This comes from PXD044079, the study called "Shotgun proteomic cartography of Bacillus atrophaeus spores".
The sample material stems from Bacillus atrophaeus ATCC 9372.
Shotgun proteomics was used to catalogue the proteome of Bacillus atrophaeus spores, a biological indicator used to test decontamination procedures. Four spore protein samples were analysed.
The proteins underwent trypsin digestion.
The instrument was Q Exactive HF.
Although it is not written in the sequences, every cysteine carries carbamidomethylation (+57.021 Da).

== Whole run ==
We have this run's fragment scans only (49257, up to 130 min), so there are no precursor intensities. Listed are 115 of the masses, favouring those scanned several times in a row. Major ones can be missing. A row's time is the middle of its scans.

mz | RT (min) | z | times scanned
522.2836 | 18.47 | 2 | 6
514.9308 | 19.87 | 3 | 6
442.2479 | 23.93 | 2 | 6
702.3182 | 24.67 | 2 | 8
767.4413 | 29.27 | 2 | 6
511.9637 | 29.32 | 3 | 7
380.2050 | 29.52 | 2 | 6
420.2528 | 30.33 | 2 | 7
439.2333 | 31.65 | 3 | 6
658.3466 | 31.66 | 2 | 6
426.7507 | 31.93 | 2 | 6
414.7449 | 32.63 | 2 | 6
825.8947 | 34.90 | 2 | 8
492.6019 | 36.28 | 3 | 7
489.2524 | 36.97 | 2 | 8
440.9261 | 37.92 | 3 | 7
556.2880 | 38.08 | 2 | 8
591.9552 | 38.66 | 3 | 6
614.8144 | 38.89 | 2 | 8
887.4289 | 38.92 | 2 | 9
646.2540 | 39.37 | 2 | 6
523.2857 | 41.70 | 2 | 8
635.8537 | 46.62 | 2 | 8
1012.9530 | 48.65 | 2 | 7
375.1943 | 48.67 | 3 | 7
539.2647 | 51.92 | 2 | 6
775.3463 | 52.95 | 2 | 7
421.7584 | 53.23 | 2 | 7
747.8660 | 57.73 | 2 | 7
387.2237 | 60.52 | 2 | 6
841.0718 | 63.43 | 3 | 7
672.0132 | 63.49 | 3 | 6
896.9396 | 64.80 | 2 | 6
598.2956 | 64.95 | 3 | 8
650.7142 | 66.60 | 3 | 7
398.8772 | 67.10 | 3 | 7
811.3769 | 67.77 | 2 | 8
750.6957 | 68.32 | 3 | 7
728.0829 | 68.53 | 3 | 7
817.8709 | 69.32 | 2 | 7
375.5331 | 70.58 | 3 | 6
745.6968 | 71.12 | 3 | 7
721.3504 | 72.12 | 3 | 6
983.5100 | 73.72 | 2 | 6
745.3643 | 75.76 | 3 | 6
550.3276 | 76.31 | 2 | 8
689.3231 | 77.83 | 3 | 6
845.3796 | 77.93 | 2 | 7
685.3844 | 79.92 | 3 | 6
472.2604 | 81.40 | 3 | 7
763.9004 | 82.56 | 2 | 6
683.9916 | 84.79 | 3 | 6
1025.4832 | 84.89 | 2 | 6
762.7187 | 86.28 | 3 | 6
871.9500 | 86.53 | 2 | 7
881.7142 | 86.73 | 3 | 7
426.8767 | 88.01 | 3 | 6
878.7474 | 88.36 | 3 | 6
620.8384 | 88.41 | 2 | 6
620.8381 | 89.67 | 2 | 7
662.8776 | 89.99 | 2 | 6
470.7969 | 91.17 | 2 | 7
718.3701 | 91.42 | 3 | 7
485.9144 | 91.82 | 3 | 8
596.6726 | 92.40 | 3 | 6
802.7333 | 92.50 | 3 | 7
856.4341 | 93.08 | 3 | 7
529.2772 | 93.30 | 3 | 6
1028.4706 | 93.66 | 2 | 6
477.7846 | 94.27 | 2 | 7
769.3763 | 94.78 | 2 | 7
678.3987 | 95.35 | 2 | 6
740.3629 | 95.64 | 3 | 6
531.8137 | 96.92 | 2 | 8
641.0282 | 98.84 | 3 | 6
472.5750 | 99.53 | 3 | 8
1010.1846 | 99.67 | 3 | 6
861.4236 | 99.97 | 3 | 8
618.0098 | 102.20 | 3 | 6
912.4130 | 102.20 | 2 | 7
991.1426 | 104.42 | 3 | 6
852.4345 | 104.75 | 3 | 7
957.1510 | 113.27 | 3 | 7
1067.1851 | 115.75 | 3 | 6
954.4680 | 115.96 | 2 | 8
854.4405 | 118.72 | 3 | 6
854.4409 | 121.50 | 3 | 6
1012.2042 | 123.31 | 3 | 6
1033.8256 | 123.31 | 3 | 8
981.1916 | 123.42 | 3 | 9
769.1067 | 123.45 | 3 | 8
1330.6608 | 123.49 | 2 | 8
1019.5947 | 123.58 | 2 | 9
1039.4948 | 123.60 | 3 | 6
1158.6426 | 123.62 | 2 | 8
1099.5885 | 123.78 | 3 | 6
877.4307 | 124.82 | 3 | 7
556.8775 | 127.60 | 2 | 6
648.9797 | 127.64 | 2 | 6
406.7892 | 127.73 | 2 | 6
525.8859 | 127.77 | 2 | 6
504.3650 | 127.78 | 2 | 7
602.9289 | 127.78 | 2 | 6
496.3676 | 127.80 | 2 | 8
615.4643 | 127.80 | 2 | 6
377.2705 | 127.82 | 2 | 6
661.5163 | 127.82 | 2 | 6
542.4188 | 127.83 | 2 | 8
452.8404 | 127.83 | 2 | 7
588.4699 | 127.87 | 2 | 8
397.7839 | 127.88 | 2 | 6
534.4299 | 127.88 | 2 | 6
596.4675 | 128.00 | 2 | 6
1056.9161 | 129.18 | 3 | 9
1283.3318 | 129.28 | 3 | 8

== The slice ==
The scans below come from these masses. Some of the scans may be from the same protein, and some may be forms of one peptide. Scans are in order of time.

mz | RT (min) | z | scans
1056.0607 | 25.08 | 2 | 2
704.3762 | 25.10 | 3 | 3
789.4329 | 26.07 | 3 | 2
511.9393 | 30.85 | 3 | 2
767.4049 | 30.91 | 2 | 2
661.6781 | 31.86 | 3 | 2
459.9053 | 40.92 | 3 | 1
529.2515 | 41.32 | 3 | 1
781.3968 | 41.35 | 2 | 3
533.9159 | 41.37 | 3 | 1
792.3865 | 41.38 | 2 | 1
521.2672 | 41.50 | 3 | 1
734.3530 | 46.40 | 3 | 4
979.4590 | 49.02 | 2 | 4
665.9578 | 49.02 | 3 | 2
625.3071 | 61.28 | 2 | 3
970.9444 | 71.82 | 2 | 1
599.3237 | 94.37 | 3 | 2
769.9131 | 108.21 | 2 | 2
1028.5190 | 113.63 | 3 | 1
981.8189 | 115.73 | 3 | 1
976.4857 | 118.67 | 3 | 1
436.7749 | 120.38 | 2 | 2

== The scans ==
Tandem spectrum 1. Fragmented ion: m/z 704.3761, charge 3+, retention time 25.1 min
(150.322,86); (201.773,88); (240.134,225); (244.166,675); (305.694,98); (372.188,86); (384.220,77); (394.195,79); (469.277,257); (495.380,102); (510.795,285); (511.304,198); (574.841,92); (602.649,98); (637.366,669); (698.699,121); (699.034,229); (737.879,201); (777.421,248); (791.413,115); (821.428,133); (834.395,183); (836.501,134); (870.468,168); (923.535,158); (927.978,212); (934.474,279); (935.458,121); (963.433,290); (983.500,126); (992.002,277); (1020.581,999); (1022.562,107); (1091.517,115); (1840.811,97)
Top hit: KQDVEAYEKPSAKPAPQPK
Estimated probability: 0.99
Assignments: y2 at 244.166 | y4 at 469.277 | y6 at 637.366 | y8 at 836.501 | y9 at 923.535 | y10 at 1020.581 | y10^2 at 510.795 | y11^2 at 574.841 | y17^2 at 927.978 | y18^2 at 992.002 | b3 at 372.188 | b7 at 834.395 | b8 at 963.433 | b9 at 1091.517 | b13^2 at 737.879 | b16^2 at 870.468 | b17^2 at 934.474 | y18-NH3^2 at 983.500 | b2-NH3 at 240.134 | prec-NH3^3 at 698.699 | prec-NH3^3 13C at 699.034

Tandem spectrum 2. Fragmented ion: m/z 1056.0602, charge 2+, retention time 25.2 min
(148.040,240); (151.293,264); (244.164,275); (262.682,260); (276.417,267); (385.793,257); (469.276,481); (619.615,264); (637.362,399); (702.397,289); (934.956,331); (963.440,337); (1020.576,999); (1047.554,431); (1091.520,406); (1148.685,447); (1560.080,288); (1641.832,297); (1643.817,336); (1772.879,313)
Same neutral mass as scan 1, in a different charge state and at about the same time. The peaks in common include that scan's b8, b9, y2, y4, y6 and y10.
Top hit: KQDVEAYEKPSAKPAPQPK
Estimated probability: 0.90
Assignments: y2 at 244.164 | y4 at 469.276 | y6 at 637.362 | y10 at 1020.576 | y11 at 1148.685 | b8 at 963.440 | b9 at 1091.520 | prec-NH3^2 at 1047.554

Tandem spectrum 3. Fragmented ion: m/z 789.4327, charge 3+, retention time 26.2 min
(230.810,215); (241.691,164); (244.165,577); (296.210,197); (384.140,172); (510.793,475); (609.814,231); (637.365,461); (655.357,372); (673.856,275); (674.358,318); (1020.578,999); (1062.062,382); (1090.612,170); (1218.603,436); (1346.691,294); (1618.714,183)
Relative to scan 1, the neutral mass is about 255.17 Da heavier. Recurring here: scan 1's y2, y6, y10 and y10^2. Shifted by that mass, divided by the ion's charge: scan 1's b8 to 1218.603 (b10 here), b9 to 1346.691 (b11 here), b17^2 to 1062.062 (b19^2 here).
Top hit: VRKQDVEAYEKPSAKPAPQPK
Estimated probability: 0.60
Assignments: y2 at 244.165 | y6 at 637.365 | y10 at 1020.578 | y10^2 at 510.793 | b10 at 1218.603 | b10^2 at 609.814 | b11 at 1346.691 | b11^2 at 673.856 | b19^2 at 1062.062 | b11^2 13C at 674.358

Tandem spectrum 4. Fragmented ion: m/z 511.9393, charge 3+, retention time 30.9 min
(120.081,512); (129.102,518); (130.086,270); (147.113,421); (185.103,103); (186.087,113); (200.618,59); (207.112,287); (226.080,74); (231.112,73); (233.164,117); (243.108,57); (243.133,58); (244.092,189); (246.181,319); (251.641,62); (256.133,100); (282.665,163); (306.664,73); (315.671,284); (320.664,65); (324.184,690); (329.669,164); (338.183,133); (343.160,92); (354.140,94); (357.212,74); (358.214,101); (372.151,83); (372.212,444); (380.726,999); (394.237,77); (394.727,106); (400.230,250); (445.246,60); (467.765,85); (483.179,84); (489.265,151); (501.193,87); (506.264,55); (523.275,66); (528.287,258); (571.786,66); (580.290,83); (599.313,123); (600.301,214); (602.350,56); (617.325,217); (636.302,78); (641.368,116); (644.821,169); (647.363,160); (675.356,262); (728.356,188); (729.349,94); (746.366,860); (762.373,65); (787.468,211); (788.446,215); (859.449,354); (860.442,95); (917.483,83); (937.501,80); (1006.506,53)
Top hit: RKDQFLEQNEVK
Estimated probability: 0.99
Assignments: y1 at 147.113 | y2 at 246.181 | y4 at 489.265 | y5 at 617.325 | y6 at 746.366 | y7 at 859.449 | b3 at 400.230 | b3^2 at 200.618 | b4 at 528.287 | b5 at 675.356 | b5^2 at 338.183 | b6 at 788.446 | b6^2 at 394.727 | b7 at 917.483 | b8^2 at 523.275 | b9^2 at 580.290 | b10^2 at 644.821 | y1-H2O at 129.102 | y1-NH3 at 130.086 | y3-H2O at 357.212 | y5-H2O at 599.313 | y5-NH3 at 600.301 | y6-H2O at 728.356 | y6-NH3 at 729.349 | b4-NH3^2 at 256.133 | b5-NH3^2 at 329.669 | b9-NH3^2 at 571.786 | b10-NH3^2 at 636.302 | a5 at 647.363 | prec-NH3^3 at 506.264 | internal-QN at 243.108 | internal-LE at 243.133 | internal-DQ at 244.092 | internal-NEV at 343.160 | internal-EQN-H2O at 354.140 | internal-EQN at 372.151 | internal-EQNE at 501.193 | immonium F at 120.081

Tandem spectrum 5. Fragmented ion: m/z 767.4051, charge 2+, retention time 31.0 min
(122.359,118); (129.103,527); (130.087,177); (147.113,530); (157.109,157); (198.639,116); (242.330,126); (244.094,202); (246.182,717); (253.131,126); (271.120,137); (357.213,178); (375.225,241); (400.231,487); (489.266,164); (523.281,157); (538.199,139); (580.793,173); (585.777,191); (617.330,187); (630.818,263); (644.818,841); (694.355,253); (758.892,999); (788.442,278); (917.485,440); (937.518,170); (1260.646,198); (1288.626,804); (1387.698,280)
The same neutral mass as scan 4, in a different charge state and at about the same time. Shared peaks include that scan's b6, b7, b8^2, b10^2, y1, y2, y4 and y5.
Top hit: RKDQFLEQNEVK
Estimated probability: 0.99
Assignments: y1 at 147.113 | y2 at 246.182 | y3 at 375.225 | y4 at 489.266 | y5 at 617.330 | b3 at 400.231 | b6 at 788.442 | b7 at 917.485 | b8^2 at 523.281 | b10 at 1288.626 | b10^2 at 644.818 | b11 at 1387.698 | b11^2 at 694.355 | y1-H2O at 129.103 | y1-NH3 at 130.087 | y3-H2O at 357.213 | prec-NH3^2 at 758.892 | internal-DQ at 244.094

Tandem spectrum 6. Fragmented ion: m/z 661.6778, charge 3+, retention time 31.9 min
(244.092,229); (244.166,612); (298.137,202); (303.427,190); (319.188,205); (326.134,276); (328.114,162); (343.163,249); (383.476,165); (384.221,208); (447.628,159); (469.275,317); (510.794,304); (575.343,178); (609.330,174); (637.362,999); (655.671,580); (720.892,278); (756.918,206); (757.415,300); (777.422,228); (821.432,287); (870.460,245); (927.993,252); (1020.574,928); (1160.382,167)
Compared with scan 2, the neutral mass is about 128.09 Da lighter. The peaks in common include that scan's y2, y4, y6 and y10.
Top hit: QDVEAYEKPSAKPAPQPK
Estimated probability: 0.90
Assignments: y2 at 244.166 | y4 at 469.275 | y6 at 637.362 | y6^2 at 319.188 | y10 at 1020.574 | y10^2 at 510.794 | y13^2 at 720.892 | y16^2 at 870.460 | y17^2 at 927.993 | b2 at 244.092 | b3 at 343.163 | b3-NH3 at 326.134 | prec-H2O^3 at 655.671 | internal-KPSA at 384.221

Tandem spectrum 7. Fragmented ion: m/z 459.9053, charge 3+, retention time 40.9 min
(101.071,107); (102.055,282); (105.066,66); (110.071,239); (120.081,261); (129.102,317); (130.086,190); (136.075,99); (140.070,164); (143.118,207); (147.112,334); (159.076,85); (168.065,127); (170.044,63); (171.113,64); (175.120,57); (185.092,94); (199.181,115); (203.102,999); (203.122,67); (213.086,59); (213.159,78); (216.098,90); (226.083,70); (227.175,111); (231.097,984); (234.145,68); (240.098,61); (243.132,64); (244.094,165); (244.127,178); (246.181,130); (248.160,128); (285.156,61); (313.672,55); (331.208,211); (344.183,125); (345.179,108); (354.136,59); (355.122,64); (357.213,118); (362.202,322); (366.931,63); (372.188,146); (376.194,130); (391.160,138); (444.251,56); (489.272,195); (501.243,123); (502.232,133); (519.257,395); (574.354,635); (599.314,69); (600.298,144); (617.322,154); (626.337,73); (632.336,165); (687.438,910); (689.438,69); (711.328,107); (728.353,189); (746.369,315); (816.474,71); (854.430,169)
Against scan 5, this peptide measures about 156.10 Da lighter. Recurring here: scan 5's y1, y2, y4 and y5. Moved by the same mass: scan 5's b3 to 244.127 (b2 here), b6 to 632.336 (b5 here).
Top hit: KDQFLEQNEVK
Estimated probability: 0.99
Assignments: y1 at 147.112 | y2 at 246.181 | y4 at 489.272 | y5 at 617.322 | y6 at 746.369 | b2 at 244.127 | b3 at 372.188 | b4 at 519.257 | b5 at 632.336 | y1-H2O at 129.102 | y1-NH3 at 130.086 | y3-H2O at 357.213 | y5-H2O at 599.314 | y5-NH3 at 600.298 | y6-H2O at 728.353 | b4-H2O at 501.243 | b4-NH3 at 502.232 | internal-DQF at 391.160 | immonium Q at 101.071 | immonium E at 102.055 | immonium F at 120.081
Probably co-isolated: GLNVHPMHIGGSR, charge 3, m/z 458.91; its peaks: b2 at 171.113 | y1 at 175.120 | b3 at 285.156 | y4 at 376.194 | y6 at 626.337 | y8 at 854.430

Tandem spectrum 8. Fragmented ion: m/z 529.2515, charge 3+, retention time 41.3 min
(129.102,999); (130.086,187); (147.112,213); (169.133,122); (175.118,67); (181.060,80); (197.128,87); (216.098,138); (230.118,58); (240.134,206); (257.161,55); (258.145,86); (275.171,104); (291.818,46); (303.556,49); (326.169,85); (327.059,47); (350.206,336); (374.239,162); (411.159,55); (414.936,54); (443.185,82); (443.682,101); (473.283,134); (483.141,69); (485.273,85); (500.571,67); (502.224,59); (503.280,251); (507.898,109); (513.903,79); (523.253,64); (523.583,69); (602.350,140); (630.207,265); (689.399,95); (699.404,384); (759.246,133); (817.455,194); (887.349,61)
Top hit: SQQDFEKPVEVQK with an aluminium ion in place of three protons (+23.958 Da); the site is not settled
Estimated probability: 0.90
Assignments: y1 at 147.112 | y2 at 275.171 | y3 at 374.239 | y4 at 503.280 | y5 at 602.350 | y6 at 699.404 | y6^2 at 350.206 | b2 at 216.098 | b4 at 483.141 | b5 at 630.207 | b6 at 759.246 | b7 at 887.349 | y1-H2O at 129.102 | y1-NH3 at 130.086 | y2-H2O at 257.161 | y2-NH3 at 258.145 | y4-H2O at 485.273 | prec-H2O^3 at 523.253 | internal-PV-CO at 169.133 | internal-PV at 197.128 | internal-PVE at 326.169 | prec-H2O^3 13C at 523.583

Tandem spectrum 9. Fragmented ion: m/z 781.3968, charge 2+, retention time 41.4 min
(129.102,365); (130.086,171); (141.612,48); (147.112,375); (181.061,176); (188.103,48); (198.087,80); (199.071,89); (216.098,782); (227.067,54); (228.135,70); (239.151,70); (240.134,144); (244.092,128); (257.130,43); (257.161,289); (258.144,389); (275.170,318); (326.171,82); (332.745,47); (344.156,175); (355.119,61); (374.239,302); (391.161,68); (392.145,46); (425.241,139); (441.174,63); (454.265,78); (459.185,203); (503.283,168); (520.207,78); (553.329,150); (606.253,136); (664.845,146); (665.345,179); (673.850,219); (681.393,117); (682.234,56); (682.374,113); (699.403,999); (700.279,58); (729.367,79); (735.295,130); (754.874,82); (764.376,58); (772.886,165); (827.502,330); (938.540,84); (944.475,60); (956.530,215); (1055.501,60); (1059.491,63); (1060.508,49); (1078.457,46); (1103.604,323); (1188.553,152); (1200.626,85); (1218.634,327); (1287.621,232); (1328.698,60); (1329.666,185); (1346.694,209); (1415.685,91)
Compared with scan 8, the neutral mass is about 23.95 Da lighter. The peaks in common include that scan's b2, y1, y2, y3, y4 and y6. Shifted by that mass: that scan's b4 to 459.185, b5 to 606.253, b6 to 735.295.
Top hit: SQQDFEKPVEVQK
Estimated probability: 0.99
Assignments: y1 at 147.112 | y2 at 275.170 | y3 at 374.239 | y4 at 503.283 | y6 at 699.403 | y7 at 827.502 | y8 at 956.530 | y9 at 1103.604 | y10 at 1218.634 | y11 at 1346.694 | y11^2 at 673.850 | b2 at 216.098 | b3 at 344.156 | b4 at 459.185 | b5 at 606.253 | b6 at 735.295 | b10 at 1188.553 | b11 at 1287.621 | b12 at 1415.685 | y1-H2O at 129.102 | y1-NH3 at 130.086 | y2-H2O at 257.161 | y2-NH3 at 258.144 | y6-H2O at 681.393 | y6-NH3 at 682.374 | y8-H2O at 938.540 | y10-H2O at 1200.626 | y11-H2O at 1328.698 | y11-NH3 at 1329.666 | y11-H2O^2 at 664.845 | y11-NH3^2 at 665.345 | y12-NH3^2 at 729.367 | b2-H2O at 198.087 | b2-NH3 at 199.071 | b4-H2O at 441.174 | a2 at 188.103 | prec-NH3^2 at 772.886 | internal-VQ at 228.135 | internal-QD at 244.092 | internal-PVE at 326.171 | internal-QDF at 391.161 | internal-DFE at 392.145 | internal-PVEV at 425.241 | internal-EKPV at 454.265 | internal-QDFE at 520.207

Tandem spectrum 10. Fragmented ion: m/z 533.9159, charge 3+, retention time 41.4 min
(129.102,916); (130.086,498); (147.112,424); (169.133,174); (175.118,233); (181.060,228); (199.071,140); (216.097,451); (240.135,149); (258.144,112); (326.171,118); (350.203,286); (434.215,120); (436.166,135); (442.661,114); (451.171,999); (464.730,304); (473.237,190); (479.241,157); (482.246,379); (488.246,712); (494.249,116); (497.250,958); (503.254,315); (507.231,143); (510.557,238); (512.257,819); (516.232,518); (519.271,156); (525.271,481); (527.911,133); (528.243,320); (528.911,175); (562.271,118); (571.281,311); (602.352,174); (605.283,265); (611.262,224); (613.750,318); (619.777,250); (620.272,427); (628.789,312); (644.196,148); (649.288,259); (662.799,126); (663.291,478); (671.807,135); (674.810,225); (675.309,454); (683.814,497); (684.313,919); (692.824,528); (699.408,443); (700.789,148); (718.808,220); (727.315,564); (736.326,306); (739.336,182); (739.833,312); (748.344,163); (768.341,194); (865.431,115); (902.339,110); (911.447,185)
Against scan 9, this peptide measures about 37.95 Da heavier. Shared peaks include that scan's b2, y1 and y6. Moved by the same mass, divided by the ion's charge: scan 9's y11^2 to 692.824.
Top hit: SQQDFEKPVEVQK and a calcium ion in place of two protons (+37.947 Da), position not fixed by the fragments
Estimated probability: 0.90
Assignments: y1 at 147.112 | y5 at 602.352 | y6 at 699.408 | y6^2 at 350.203 | y9^2 at 571.281 | y10^2 at 628.789 | y11^2 at 692.824 | b2 at 216.097 | b7^2 at 451.171 | b10^2 at 613.750 | b11^2 at 663.291 | b12^2 at 727.315 | y1-H2O at 129.102 | y1-NH3 at 130.086 | y2-NH3 at 258.144 | y9-H2O^2 at 562.271 | y10-NH3^2 at 620.272 | y11-H2O^2 at 683.814 | y11-NH3^2 at 684.313 | y12-NH3^2 at 748.344 | b2-NH3 at 199.071 | b7-NH3^2 at 442.661 | b12-NH3^2 at 718.808 | prec-H2O^3 at 527.911 | prec-NH3^3 at 528.243 | internal-PVE at 326.171

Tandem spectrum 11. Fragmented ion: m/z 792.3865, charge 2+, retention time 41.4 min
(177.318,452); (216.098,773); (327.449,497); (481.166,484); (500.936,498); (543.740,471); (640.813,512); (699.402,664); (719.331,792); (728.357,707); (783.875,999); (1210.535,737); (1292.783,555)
Top hit: SQQDFEKPVEVQK, carrying a sodium ion in place of a proton (+21.982 Da) at an undetermined site
Estimated probability: 0.40
Assignments: y6 at 699.402 | b2 at 216.098 | b4 at 481.166 | b10 at 1210.535 | b12^2 at 719.331 | prec-NH3^2 at 783.875

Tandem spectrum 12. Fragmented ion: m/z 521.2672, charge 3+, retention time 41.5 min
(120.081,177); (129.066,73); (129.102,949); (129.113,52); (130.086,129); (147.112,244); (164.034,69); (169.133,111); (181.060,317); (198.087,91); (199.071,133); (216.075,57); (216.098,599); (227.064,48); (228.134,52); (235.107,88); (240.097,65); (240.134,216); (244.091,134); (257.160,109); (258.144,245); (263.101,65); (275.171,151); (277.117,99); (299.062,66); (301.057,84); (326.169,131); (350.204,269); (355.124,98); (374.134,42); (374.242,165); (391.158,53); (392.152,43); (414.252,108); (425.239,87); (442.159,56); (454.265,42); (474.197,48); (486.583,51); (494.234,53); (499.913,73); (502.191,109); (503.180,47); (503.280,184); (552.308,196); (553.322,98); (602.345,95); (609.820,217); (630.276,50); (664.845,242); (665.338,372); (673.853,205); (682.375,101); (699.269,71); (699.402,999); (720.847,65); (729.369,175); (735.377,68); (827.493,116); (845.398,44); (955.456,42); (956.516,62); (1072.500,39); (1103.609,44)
The same neutral mass as scan 9, at another charge and at about the same time. Recurring here: that scan's y1, y2, y3, y4, y6, y7, y9 and y11^2.
Top hit: SQQDFEKPVEVQK
Estimated probability: 0.99
Assignments: y1 at 147.112 | y2 at 275.171 | y3 at 374.242 | y4 at 503.280 | y5 at 602.345 | y6 at 699.402 | y6^2 at 350.204 | y7 at 827.493 | y7^2 at 414.252 | y9 at 1103.609 | y9^2 at 552.308 | y10^2 at 609.820 | y11^2 at 673.853 | b2 at 216.098 | y1-H2O at 129.102 | y1-NH3 at 130.086 | y2-H2O at 257.160 | y2-NH3 at 258.144 | y6-NH3 at 682.375 | y11-H2O^2 at 664.845 | y11-NH3^2 at 665.338 | y12-NH3^2 at 729.369 | b2-H2O at 198.087 | b2-NH3 at 199.071 | b4-NH3 at 442.159 | internal-VQ at 228.134 | internal-DF-CO at 235.107 | internal-QD at 244.091 | internal-DF at 263.101 | internal-FE at 277.117 | internal-PVE at 326.169 | internal-QDF at 391.158 | internal-PVEV at 425.239 | internal-EKPV at 454.265 | immonium F at 120.081

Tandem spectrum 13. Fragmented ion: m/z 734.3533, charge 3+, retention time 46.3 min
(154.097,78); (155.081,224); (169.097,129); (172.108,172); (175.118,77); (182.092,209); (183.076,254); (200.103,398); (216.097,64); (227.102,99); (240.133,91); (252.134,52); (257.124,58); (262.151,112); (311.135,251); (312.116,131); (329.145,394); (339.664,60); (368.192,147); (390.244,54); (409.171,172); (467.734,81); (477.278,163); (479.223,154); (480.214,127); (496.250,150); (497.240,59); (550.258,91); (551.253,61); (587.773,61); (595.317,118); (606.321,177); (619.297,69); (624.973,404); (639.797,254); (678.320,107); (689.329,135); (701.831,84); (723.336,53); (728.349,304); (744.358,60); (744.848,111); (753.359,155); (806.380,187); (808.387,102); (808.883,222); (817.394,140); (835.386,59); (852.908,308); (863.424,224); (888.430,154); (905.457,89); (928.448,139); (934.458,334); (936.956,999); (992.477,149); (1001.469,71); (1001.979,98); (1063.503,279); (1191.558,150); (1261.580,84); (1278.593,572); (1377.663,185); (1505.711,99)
Top hit: QAEPAAQQVSQEAQEESKSR
Estimated probability: 0.99
Assignments: y1 at 175.118 | y2 at 262.151 | y3 at 390.244 | y4 at 477.278 | y5 at 606.321 | y7 at 863.424 | y8 at 934.458 | y8^2 at 467.734 | y9 at 1063.503 | y10 at 1191.558 | y11 at 1278.593 | y11^2 at 639.797 | y12 at 1377.663 | y12^2 at 689.329 | y13 at 1505.711 | y13^2 at 753.359 | y14^2 at 817.394 | y15^2 at 852.908 | y16^2 at 888.430 | y17^2 at 936.956 | y17^3 at 624.973 | y18^2 at 1001.469 | b2 at 200.103 | b3 at 329.145 | b5 at 497.240 | y10-NH3^2 at 587.773 | y11-NH3 at 1261.580 | y13-H2O^2 at 744.358 | y13-NH3^2 at 744.848 | y14-H2O^2 at 808.387 | y14-NH3^2 at 808.883 | y17-NH3^2 at 928.448 | b2-H2O at 182.092 | b2-NH3 at 183.076 | b3-H2O at 311.135 | b3-NH3 at 312.116 | b4-NH3 at 409.171 | b5-H2O at 479.223 | b5-NH3 at 480.214 | b6-H2O at 550.258 | b6-NH3 at 551.253 | b7-H2O at 678.320 | b8-H2O at 806.380 | b9-H2O at 905.457 | b10-H2O at 992.477 | a2 at 172.108 | prec-H2O^3 at 728.349 | internal-PA at 169.097 | internal-SQ at 216.097 | internal-EP at 227.102 | internal-PAA at 240.133 | internal-QQ at 257.124 | internal-PAAQ at 368.192 | internal-PAAQQ at 496.250 | internal-PAAQQV at 595.317 | y18^2 13C at 1001.979

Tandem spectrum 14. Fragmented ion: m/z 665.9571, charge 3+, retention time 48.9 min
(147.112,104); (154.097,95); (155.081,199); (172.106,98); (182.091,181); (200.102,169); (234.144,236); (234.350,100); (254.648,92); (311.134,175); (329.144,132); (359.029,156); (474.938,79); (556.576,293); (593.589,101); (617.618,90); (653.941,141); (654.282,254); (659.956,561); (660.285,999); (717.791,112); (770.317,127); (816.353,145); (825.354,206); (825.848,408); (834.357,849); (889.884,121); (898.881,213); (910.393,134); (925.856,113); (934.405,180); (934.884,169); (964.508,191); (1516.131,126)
Top hit: QAEPAAQQVSQEAQEESK plus a calcium ion in place of two protons (+37.947 Da), site not determined
Estimated probability: 0.40
Assignments: y1 at 147.112 | y2 at 234.144 | y15^2 at 834.357 | y15^3 at 556.576 | y16^2 at 898.881 | y17^2 at 934.405 | b2 at 200.102 | b3 at 329.144 | y15-H2O^2 at 825.354 | y15-NH3^2 at 825.848 | y16-H2O^2 at 889.884 | b2-H2O at 182.091 | b3-H2O at 311.134 | a2 at 172.106 | prec-H2O^3 at 659.956 | prec-NH3^3 at 660.285

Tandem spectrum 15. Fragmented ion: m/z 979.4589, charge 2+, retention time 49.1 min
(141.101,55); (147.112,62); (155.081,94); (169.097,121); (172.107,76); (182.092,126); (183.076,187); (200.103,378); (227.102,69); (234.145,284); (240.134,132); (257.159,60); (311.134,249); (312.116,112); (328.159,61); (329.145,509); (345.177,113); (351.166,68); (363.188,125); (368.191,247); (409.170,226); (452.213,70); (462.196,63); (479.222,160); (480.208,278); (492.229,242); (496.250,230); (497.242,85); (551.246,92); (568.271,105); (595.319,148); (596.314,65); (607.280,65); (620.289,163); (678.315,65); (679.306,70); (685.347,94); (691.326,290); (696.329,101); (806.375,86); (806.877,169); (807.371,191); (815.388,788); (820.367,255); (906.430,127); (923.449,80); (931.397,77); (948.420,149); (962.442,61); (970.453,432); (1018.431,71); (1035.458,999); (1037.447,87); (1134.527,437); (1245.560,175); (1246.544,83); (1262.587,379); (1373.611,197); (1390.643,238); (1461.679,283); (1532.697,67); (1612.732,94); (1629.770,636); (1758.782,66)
Relative to scan 13, the neutral mass is about 243.13 Da lighter. Recurring here: scan 13's b2 and b3. Moved by the same mass: scan 13's y3 to 147.112 (y1 here), y4 to 234.145 (y2 here), y5 to 363.188 (y3 here), y7 to 620.289 (y5 here), y8 to 691.326 (y6 here).
Top hit: QAEPAAQQVSQEAQEESK
Estimated probability: 0.99
Assignments: y1 at 147.112 | y2 at 234.145 | y3 at 363.188 | y4 at 492.229 | y5 at 620.289 | y6 at 691.326 | y7 at 820.367 | y8 at 948.420 | y9 at 1035.458 | y10 at 1134.527 | y11 at 1262.587 | y12 at 1390.643 | y13 at 1461.679 | y15 at 1629.770 | y15^2 at 815.388 | b2 at 200.103 | b3 at 329.145 | b6 at 568.271 | b7 at 696.329 | b9 at 923.449 | y3-H2O at 345.177 | y8-NH3 at 931.397 | y9-NH3 at 1018.431 | y11-NH3 at 1245.560 | y12-NH3 at 1373.611 | y15-NH3 at 1612.732 | y15-NH3^2 at 806.877 | b2-H2O at 182.092 | b2-NH3 at 183.076 | b3-H2O at 311.134 | b3-NH3 at 312.116 | b4-NH3 at 409.170 | b5-H2O at 479.222 | b5-NH3 at 480.208 | b6-NH3 at 551.246 | b7-H2O at 678.315 | b7-NH3 at 679.306 | b8-H2O at 806.375 | b8-NH3 at 807.371 | b9-NH3 at 906.430 | a2 at 172.107 | prec-H2O^2 at 970.453 | internal-PA-CO at 141.101 | internal-PA at 169.097 | internal-EP at 227.102 | internal-PAA at 240.134 | internal-AQQ at 328.159 | internal-PAAQ at 368.191 | internal-PAAQQ at 496.250 | internal-PAAQQV at 595.319

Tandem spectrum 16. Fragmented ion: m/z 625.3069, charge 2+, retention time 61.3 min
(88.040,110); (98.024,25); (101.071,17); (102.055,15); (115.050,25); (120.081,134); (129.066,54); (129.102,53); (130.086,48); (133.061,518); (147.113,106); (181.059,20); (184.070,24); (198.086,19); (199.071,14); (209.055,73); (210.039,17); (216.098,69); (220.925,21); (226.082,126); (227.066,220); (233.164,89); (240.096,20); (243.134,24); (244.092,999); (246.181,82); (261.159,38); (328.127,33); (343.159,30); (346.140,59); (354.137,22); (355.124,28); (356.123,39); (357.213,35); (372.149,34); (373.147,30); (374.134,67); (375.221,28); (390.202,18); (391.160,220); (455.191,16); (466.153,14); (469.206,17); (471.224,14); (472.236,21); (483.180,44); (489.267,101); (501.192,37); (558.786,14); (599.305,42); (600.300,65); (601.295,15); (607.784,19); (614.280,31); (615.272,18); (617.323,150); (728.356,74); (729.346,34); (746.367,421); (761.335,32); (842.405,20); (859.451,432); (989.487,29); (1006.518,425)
Compared with scan 7, this peptide measures about 128.09 Da lighter. The peaks in common include scan 7's y1, y2, y4, y5 and y6. Moved by the same mass: that scan's b3 to 244.092 (b2 here), b4 to 391.160 (b3 here).
Top hit: DQFLEQNEVK
Estimated probability: 0.99
Assignments: y1 at 147.113 | y2 at 246.181 | y3 at 375.221 | y4 at 489.267 | y5 at 617.323 | y6 at 746.367 | y7 at 859.451 | y8 at 1006.518 | b2 at 244.092 | b3 at 391.160 | y1-H2O at 129.102 | y1-NH3 at 130.086 | y3-H2O at 357.213 | y4-NH3 at 472.236 | y5-NH3 at 600.300 | y6-H2O at 728.356 | y6-NH3 at 729.346 | y8-NH3 at 989.487 | y9-H2O^2 at 558.786 | b2-H2O at 226.082 | b2-NH3 at 227.066 | b3-H2O at 373.147 | b3-NH3 at 374.134 | b5-H2O at 615.272 | a1 at 88.040 | a2 at 216.098 | internal-FL-CO at 233.164 | internal-LE at 243.134 | internal-FL at 261.159 | internal-NEV at 343.159 | internal-EQN-H2O at 354.137 | internal-EQN at 372.149 | internal-FLE at 390.202 | internal-EQNE at 501.192 | immonium Q at 101.071 | immonium E at 102.055 | immonium F at 120.081

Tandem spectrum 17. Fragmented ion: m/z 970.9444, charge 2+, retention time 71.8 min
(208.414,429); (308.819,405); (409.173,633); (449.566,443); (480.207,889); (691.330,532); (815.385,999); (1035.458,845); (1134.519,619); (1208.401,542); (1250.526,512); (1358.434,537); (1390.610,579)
Compared with scan 15, this peptide measures about 17.03 Da lighter. The peaks in common include scan 15's y6, y9, y10 and y15^2.
Top hit: [-17.0265]-QAEPAAQQVSQEAQEESK
Estimated probability: 0.90
Assignments: y6 at 691.330 | y9 at 1035.458 | y10 at 1134.519 | y15^2 at 815.385 | b4 at 409.173 | b5 at 480.207

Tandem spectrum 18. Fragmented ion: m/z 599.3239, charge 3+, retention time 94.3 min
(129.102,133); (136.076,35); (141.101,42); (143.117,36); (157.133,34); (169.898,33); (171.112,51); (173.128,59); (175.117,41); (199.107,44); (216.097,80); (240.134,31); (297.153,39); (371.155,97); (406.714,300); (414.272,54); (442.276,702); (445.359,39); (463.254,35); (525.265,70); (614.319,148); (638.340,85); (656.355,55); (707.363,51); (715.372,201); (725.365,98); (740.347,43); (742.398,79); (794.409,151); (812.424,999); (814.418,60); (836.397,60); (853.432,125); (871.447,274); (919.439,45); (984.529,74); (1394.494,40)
Top hit: EKGIDLSQIPTGDPLGR
Estimated probability: 0.90
Assignments: y1 at 175.117 | y4 at 442.276 | y6 at 614.319 | y7 at 715.372 | y8 at 812.424 | y8^2 at 406.714 | y9^2 at 463.254 | b6 at 656.355 | b8 at 871.447 | b9 at 984.529 | y8-H2O at 794.409 | b2-H2O at 240.134 | b3-H2O at 297.153 | b5-H2O at 525.265 | b6-H2O at 638.340 | b7-H2O at 725.365 | b8-H2O at 853.432 | internal-GI-CO at 143.117 | internal-GI at 171.112 | internal-PT at 199.107 | internal-SQ at 216.097 | internal-PTGD at 371.155

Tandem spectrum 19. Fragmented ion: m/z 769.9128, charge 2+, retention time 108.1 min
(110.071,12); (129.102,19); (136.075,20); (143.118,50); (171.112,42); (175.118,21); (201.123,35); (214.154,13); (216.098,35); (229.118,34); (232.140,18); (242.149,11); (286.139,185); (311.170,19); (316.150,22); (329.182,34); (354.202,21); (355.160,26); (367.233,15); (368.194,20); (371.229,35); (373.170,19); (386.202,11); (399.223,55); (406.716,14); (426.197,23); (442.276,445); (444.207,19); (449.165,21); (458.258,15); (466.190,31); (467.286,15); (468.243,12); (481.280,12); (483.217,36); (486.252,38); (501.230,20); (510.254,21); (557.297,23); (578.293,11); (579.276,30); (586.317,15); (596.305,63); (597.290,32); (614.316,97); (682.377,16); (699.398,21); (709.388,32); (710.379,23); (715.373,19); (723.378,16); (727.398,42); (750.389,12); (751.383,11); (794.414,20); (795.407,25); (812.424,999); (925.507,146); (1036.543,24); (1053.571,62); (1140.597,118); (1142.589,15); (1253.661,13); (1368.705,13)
Relative to scan 18, the neutral mass is about 257.14 Da lighter. Recurring here: that scan's y1, y4, y7, y8 and y8^2. Shifted by that mass: scan 18's b6 to 399.223 (b4 here), b8 to 614.316 (b6 here), b9 to 727.398 (b7 here).
Top hit: GIDLSQIPTGDPLGR
Estimated probability: 0.99
Assignments: y1 at 175.118 | y2 at 232.140 | y4 at 442.276 | y5 at 557.297 | y7 at 715.373 | y8 at 812.424 | y8^2 at 406.716 | y10 at 1053.571 | y11 at 1140.597 | y13 at 1368.705 | b2 at 171.112 | b3 at 286.139 | b4 at 399.223 | b5 at 486.252 | b6 at 614.316 | b7 at 727.398 | b9 at 925.507 | y8-H2O at 794.414 | y8-NH3 at 795.407 | y10-NH3 at 1036.543 | b5-H2O at 468.243 | b6-H2O at 596.305 | b6-NH3 at 597.290 | b7-H2O at 709.388 | b7-NH3 at 710.379 | a2 at 143.118 | a4 at 371.229 | a5 at 458.258 | a6 at 586.317 | a7 at 699.398 | internal-LS at 201.123 | internal-QI-CO at 214.154 | internal-SQ at 216.098 | internal-ID at 229.118 | internal-QI at 242.149 | internal-LSQ-H2O at 311.170 | internal-DLS at 316.150 | internal-LSQ at 329.182 | internal-DLSQ at 444.207

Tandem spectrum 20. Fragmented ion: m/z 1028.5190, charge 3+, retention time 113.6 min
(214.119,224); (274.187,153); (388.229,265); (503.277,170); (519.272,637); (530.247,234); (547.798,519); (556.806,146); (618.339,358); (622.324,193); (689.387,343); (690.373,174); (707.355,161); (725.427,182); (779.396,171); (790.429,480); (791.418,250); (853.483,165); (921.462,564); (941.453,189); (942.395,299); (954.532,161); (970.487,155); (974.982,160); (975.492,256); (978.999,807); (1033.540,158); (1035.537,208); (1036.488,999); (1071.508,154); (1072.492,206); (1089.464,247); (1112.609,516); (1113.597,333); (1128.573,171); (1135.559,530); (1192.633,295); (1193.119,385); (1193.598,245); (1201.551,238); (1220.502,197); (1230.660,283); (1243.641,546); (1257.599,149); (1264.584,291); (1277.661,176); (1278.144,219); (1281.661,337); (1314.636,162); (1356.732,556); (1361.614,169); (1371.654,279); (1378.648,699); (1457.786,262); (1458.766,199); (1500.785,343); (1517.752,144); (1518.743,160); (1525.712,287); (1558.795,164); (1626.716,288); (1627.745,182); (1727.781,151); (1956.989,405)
Top hit: RLVEVQQTSAMLTTFNEVDMTAVMNVR
Estimated probability: 0.99
Assignments: y2 at 274.187 | y3 at 388.229 | y4 at 519.272 | y5 at 618.339 | y6 at 689.387 | y7 at 790.429 | y8 at 921.462 | y9 at 1036.488 | y10 at 1135.559 | y11 at 1264.584 | y12 at 1378.648 | y13 at 1525.712 | y15 at 1727.781 | b6 at 725.427 | b7 at 853.483 | b8 at 954.532 | b10 at 1112.609 | b10^2 at 556.806 | b11 at 1243.641 | b11^2 at 622.324 | b12 at 1356.732 | b13 at 1457.786 | b17^2 at 974.982 | y12-NH3 at 1361.614 | b10-H2O^2 at 547.798 | internal-NV at 214.119 | b17^2 13C at 975.492

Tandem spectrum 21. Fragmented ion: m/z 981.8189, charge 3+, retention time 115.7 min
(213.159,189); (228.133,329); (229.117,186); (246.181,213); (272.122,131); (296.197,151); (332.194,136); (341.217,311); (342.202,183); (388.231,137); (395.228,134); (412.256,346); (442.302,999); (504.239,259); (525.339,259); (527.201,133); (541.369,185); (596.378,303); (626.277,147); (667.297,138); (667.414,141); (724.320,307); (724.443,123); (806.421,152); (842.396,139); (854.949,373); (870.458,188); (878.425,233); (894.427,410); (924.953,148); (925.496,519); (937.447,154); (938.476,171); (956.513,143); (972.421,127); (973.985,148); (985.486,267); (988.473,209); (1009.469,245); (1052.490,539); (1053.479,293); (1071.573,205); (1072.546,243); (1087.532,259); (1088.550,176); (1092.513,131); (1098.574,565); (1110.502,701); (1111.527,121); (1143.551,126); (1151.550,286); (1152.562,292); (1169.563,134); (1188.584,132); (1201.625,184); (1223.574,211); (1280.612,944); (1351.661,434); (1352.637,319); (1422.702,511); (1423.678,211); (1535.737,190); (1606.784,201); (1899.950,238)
Top hit: LVEVQQTSAMLTTFNEVDMTAVM[+15.9949]NVR
Estimated probability: 0.90
Assignments: y3 at 388.231 | y7 at 806.421 | y8 at 937.447 | y9 at 1052.490 | y10 at 1151.550 | y11 at 1280.612 | b2 at 213.159 | b3 at 342.202 | b9 at 956.513 | b10 at 1087.532 | b9-H2O at 938.476 | y10 13C at 1152.562

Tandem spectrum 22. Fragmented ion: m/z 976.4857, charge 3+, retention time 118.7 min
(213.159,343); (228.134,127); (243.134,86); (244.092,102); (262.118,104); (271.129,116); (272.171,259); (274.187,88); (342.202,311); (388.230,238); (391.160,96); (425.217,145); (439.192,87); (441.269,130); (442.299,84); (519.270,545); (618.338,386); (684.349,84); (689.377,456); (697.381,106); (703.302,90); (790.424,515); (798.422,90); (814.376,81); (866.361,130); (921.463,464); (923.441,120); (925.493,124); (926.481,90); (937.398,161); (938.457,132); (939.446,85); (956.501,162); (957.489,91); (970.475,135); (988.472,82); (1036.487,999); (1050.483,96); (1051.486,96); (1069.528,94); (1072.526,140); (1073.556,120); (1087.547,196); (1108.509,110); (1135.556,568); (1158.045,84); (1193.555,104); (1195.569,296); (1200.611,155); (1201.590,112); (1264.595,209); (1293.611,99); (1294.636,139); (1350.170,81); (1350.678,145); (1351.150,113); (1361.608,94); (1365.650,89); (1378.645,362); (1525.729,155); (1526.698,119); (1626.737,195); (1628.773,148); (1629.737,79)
Against scan 21, the neutral mass is about 16.00 Da lighter. Shared peaks include scan 21's b2, b3, b9, b10 and y3. Shifted by that mass: scan 21's y7 to 790.424, y8 to 921.463, y9 to 1036.487, y10 to 1135.556, y11 to 1264.595.
Top hit: LVEVQQTSAMLTTFNEVDMTAVMNVR
Estimated probability: 0.99
Assignments: y2 at 274.187 | y3 at 388.230 | y4 at 519.270 | y5 at 618.338 | y6 at 689.377 | y7 at 790.424 | y8 at 921.463 | y9 at 1036.487 | y10 at 1135.556 | y11 at 1264.595 | y12 at 1378.645 | y13 at 1525.729 | y14 at 1626.737 | y23^2 at 1293.611 | b2 at 213.159 | b3 at 342.202 | b4 at 441.269 | b6 at 697.381 | b7 at 798.422 | b9 at 956.501 | b10 at 1087.547 | b11 at 1200.611 | y12-NH3 at 1361.608 | b10-H2O at 1069.528 | prec-H2O^3 at 970.475 | internal-VQ at 228.134 | internal-NE at 244.092 | internal-FN at 262.118 | internal-FNE at 391.160

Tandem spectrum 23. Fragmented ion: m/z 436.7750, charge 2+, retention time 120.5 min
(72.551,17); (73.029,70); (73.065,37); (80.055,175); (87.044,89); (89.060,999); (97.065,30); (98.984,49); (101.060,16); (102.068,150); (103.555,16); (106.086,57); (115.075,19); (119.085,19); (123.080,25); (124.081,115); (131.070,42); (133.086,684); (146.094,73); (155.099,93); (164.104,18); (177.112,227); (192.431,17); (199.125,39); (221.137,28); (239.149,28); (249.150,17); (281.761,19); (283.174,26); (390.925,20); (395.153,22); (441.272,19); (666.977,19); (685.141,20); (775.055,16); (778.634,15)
Top hit: RRQTIAK
Estimated probability: 0.60
Assignments: b3 at 441.272

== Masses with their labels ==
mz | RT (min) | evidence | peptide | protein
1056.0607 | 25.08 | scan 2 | KQDVEAYEKPSAKPAPQPK | Dihydrolipoyllysine-residue succinyltransferase component of 2-oxoglutarate dehydrogenase complex (A0ABM5LXY8)
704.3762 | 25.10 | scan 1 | KQDVEAYEKPSAKPAPQPK | Dihydrolipoyllysine-residue succinyltransferase component of 2-oxoglutarate dehydrogenase complex (A0ABM5LXY8)
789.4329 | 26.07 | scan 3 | VRKQDVEAYEKPSAKPAPQPK (uncertain) | Dihydrolipoyllysine-residue succinyltransferase component of 2-oxoglutarate dehydrogenase complex (A0ABM5LXY8), if the peptide is right
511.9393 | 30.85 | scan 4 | RKDQFLEQNEVK | Dihydrolipoyllysine-residue succinyltransferase component of 2-oxoglutarate dehydrogenase complex (A0ABM5LXY8)
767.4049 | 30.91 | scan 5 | RKDQFLEQNEVK | Dihydrolipoyllysine-residue succinyltransferase component of 2-oxoglutarate dehydrogenase complex (A0ABM5LXY8)
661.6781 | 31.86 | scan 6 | QDVEAYEKPSAKPAPQPK | Dihydrolipoyllysine-residue succinyltransferase component of 2-oxoglutarate dehydrogenase complex (A0ABM5LXY8)
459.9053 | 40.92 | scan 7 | KDQFLEQNEVK | Dihydrolipoyllysine-residue succinyltransferase component of 2-oxoglutarate dehydrogenase complex (A0ABM5LXY8)
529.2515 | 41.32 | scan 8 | SQQDFEKPVEVQK with an aluminium ion in place of three protons (+23.958 Da); the site is not settled | Dihydrolipoyllysine-residue succinyltransferase component of 2-oxoglutarate dehydrogenase complex (A0ABM5LXY8)
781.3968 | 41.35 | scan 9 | SQQDFEKPVEVQK | Dihydrolipoyllysine-residue succinyltransferase component of 2-oxoglutarate dehydrogenase complex (A0ABM5LXY8)
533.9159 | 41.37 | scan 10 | SQQDFEKPVEVQK with a calcium ion in place of two protons (+37.947 Da) (unlocalised) | Dihydrolipoyllysine-residue succinyltransferase component of 2-oxoglutarate dehydrogenase complex (A0ABM5LXY8)
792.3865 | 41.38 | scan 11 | SQQDFEKPVEVQK + a sodium ion in place of a proton (+21.982 Da) (site open) (only a guess) | Dihydrolipoyllysine-residue succinyltransferase component of 2-oxoglutarate dehydrogenase complex (A0ABM5LXY8), if the peptide is right
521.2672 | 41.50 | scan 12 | SQQDFEKPVEVQK | Dihydrolipoyllysine-residue succinyltransferase component of 2-oxoglutarate dehydrogenase complex (A0ABM5LXY8)
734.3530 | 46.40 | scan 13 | QAEPAAQQVSQEAQEESKSR | Dihydrolipoyllysine-residue succinyltransferase component of 2-oxoglutarate dehydrogenase complex (A0ABM5LXY8)
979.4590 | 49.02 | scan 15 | QAEPAAQQVSQEAQEESK | Dihydrolipoyllysine-residue succinyltransferase component of 2-oxoglutarate dehydrogenase complex (A0ABM5LXY8)
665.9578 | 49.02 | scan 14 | QAEPAAQQVSQEAQEESK + a calcium ion in place of two protons (+37.947 Da) (site open) (only a guess) | Dihydrolipoyllysine-residue succinyltransferase component of 2-oxoglutarate dehydrogenase complex (A0ABM5LXY8), if the peptide is right
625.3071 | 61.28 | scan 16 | DQFLEQNEVK | Dihydrolipoyllysine-residue succinyltransferase component of 2-oxoglutarate dehydrogenase complex (A0ABM5LXY8)
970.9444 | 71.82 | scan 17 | [-17.0265]-QAEPAAQQVSQEAQEESK | Dihydrolipoyllysine-residue succinyltransferase component of 2-oxoglutarate dehydrogenase complex (A0ABM5LXY8)
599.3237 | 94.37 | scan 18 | EKGIDLSQIPTGDPLGR | Dihydrolipoyllysine-residue succinyltransferase component of 2-oxoglutarate dehydrogenase complex (A0ABM5LXY8)
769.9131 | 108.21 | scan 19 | GIDLSQIPTGDPLGR | Dihydrolipoyllysine-residue succinyltransferase component of 2-oxoglutarate dehydrogenase complex (A0ABM5LXY8)
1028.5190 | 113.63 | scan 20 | RLVEVQQTSAMLTTFNEVDMTAVMNVR | Dihydrolipoyllysine-residue succinyltransferase component of 2-oxoglutarate dehydrogenase complex (A0ABM5LXY8)
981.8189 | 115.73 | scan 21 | LVEVQQTSAMLTTFNEVDMTAVM[+15.9949]NVR | Dihydrolipoyllysine-residue succinyltransferase component of 2-oxoglutarate dehydrogenase complex (A0ABM5LXY8)
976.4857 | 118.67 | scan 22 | LVEVQQTSAMLTTFNEVDMTAVMNVR | Dihydrolipoyllysine-residue succinyltransferase component of 2-oxoglutarate dehydrogenase complex (A0ABM5LXY8)
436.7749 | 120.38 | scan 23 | RRQTIAK (uncertain) | Dihydrolipoyllysine-residue succinyltransferase component of 2-oxoglutarate dehydrogenase complex (A0ABM5LXY8), if the peptide is right

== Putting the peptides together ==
- Scans 1, 2, 4, 5, 6, 7, 8, 9, 10, 12, 13, 15, 16, 17, 18, 19, 20, 21 and 22: 12 peptides of Dihydrolipoyllysine-residue succinyltransferase component of 2-oxoglutarate dehydrogenase complex (BATR1942_08350, A0ABM5LXY8). These scans cover residues 102-121, 134-150, 153-171, 179-191, 202-228 and 231-242 of its 417 residues. Scans 3, 11, 14 and 23 may belong here too.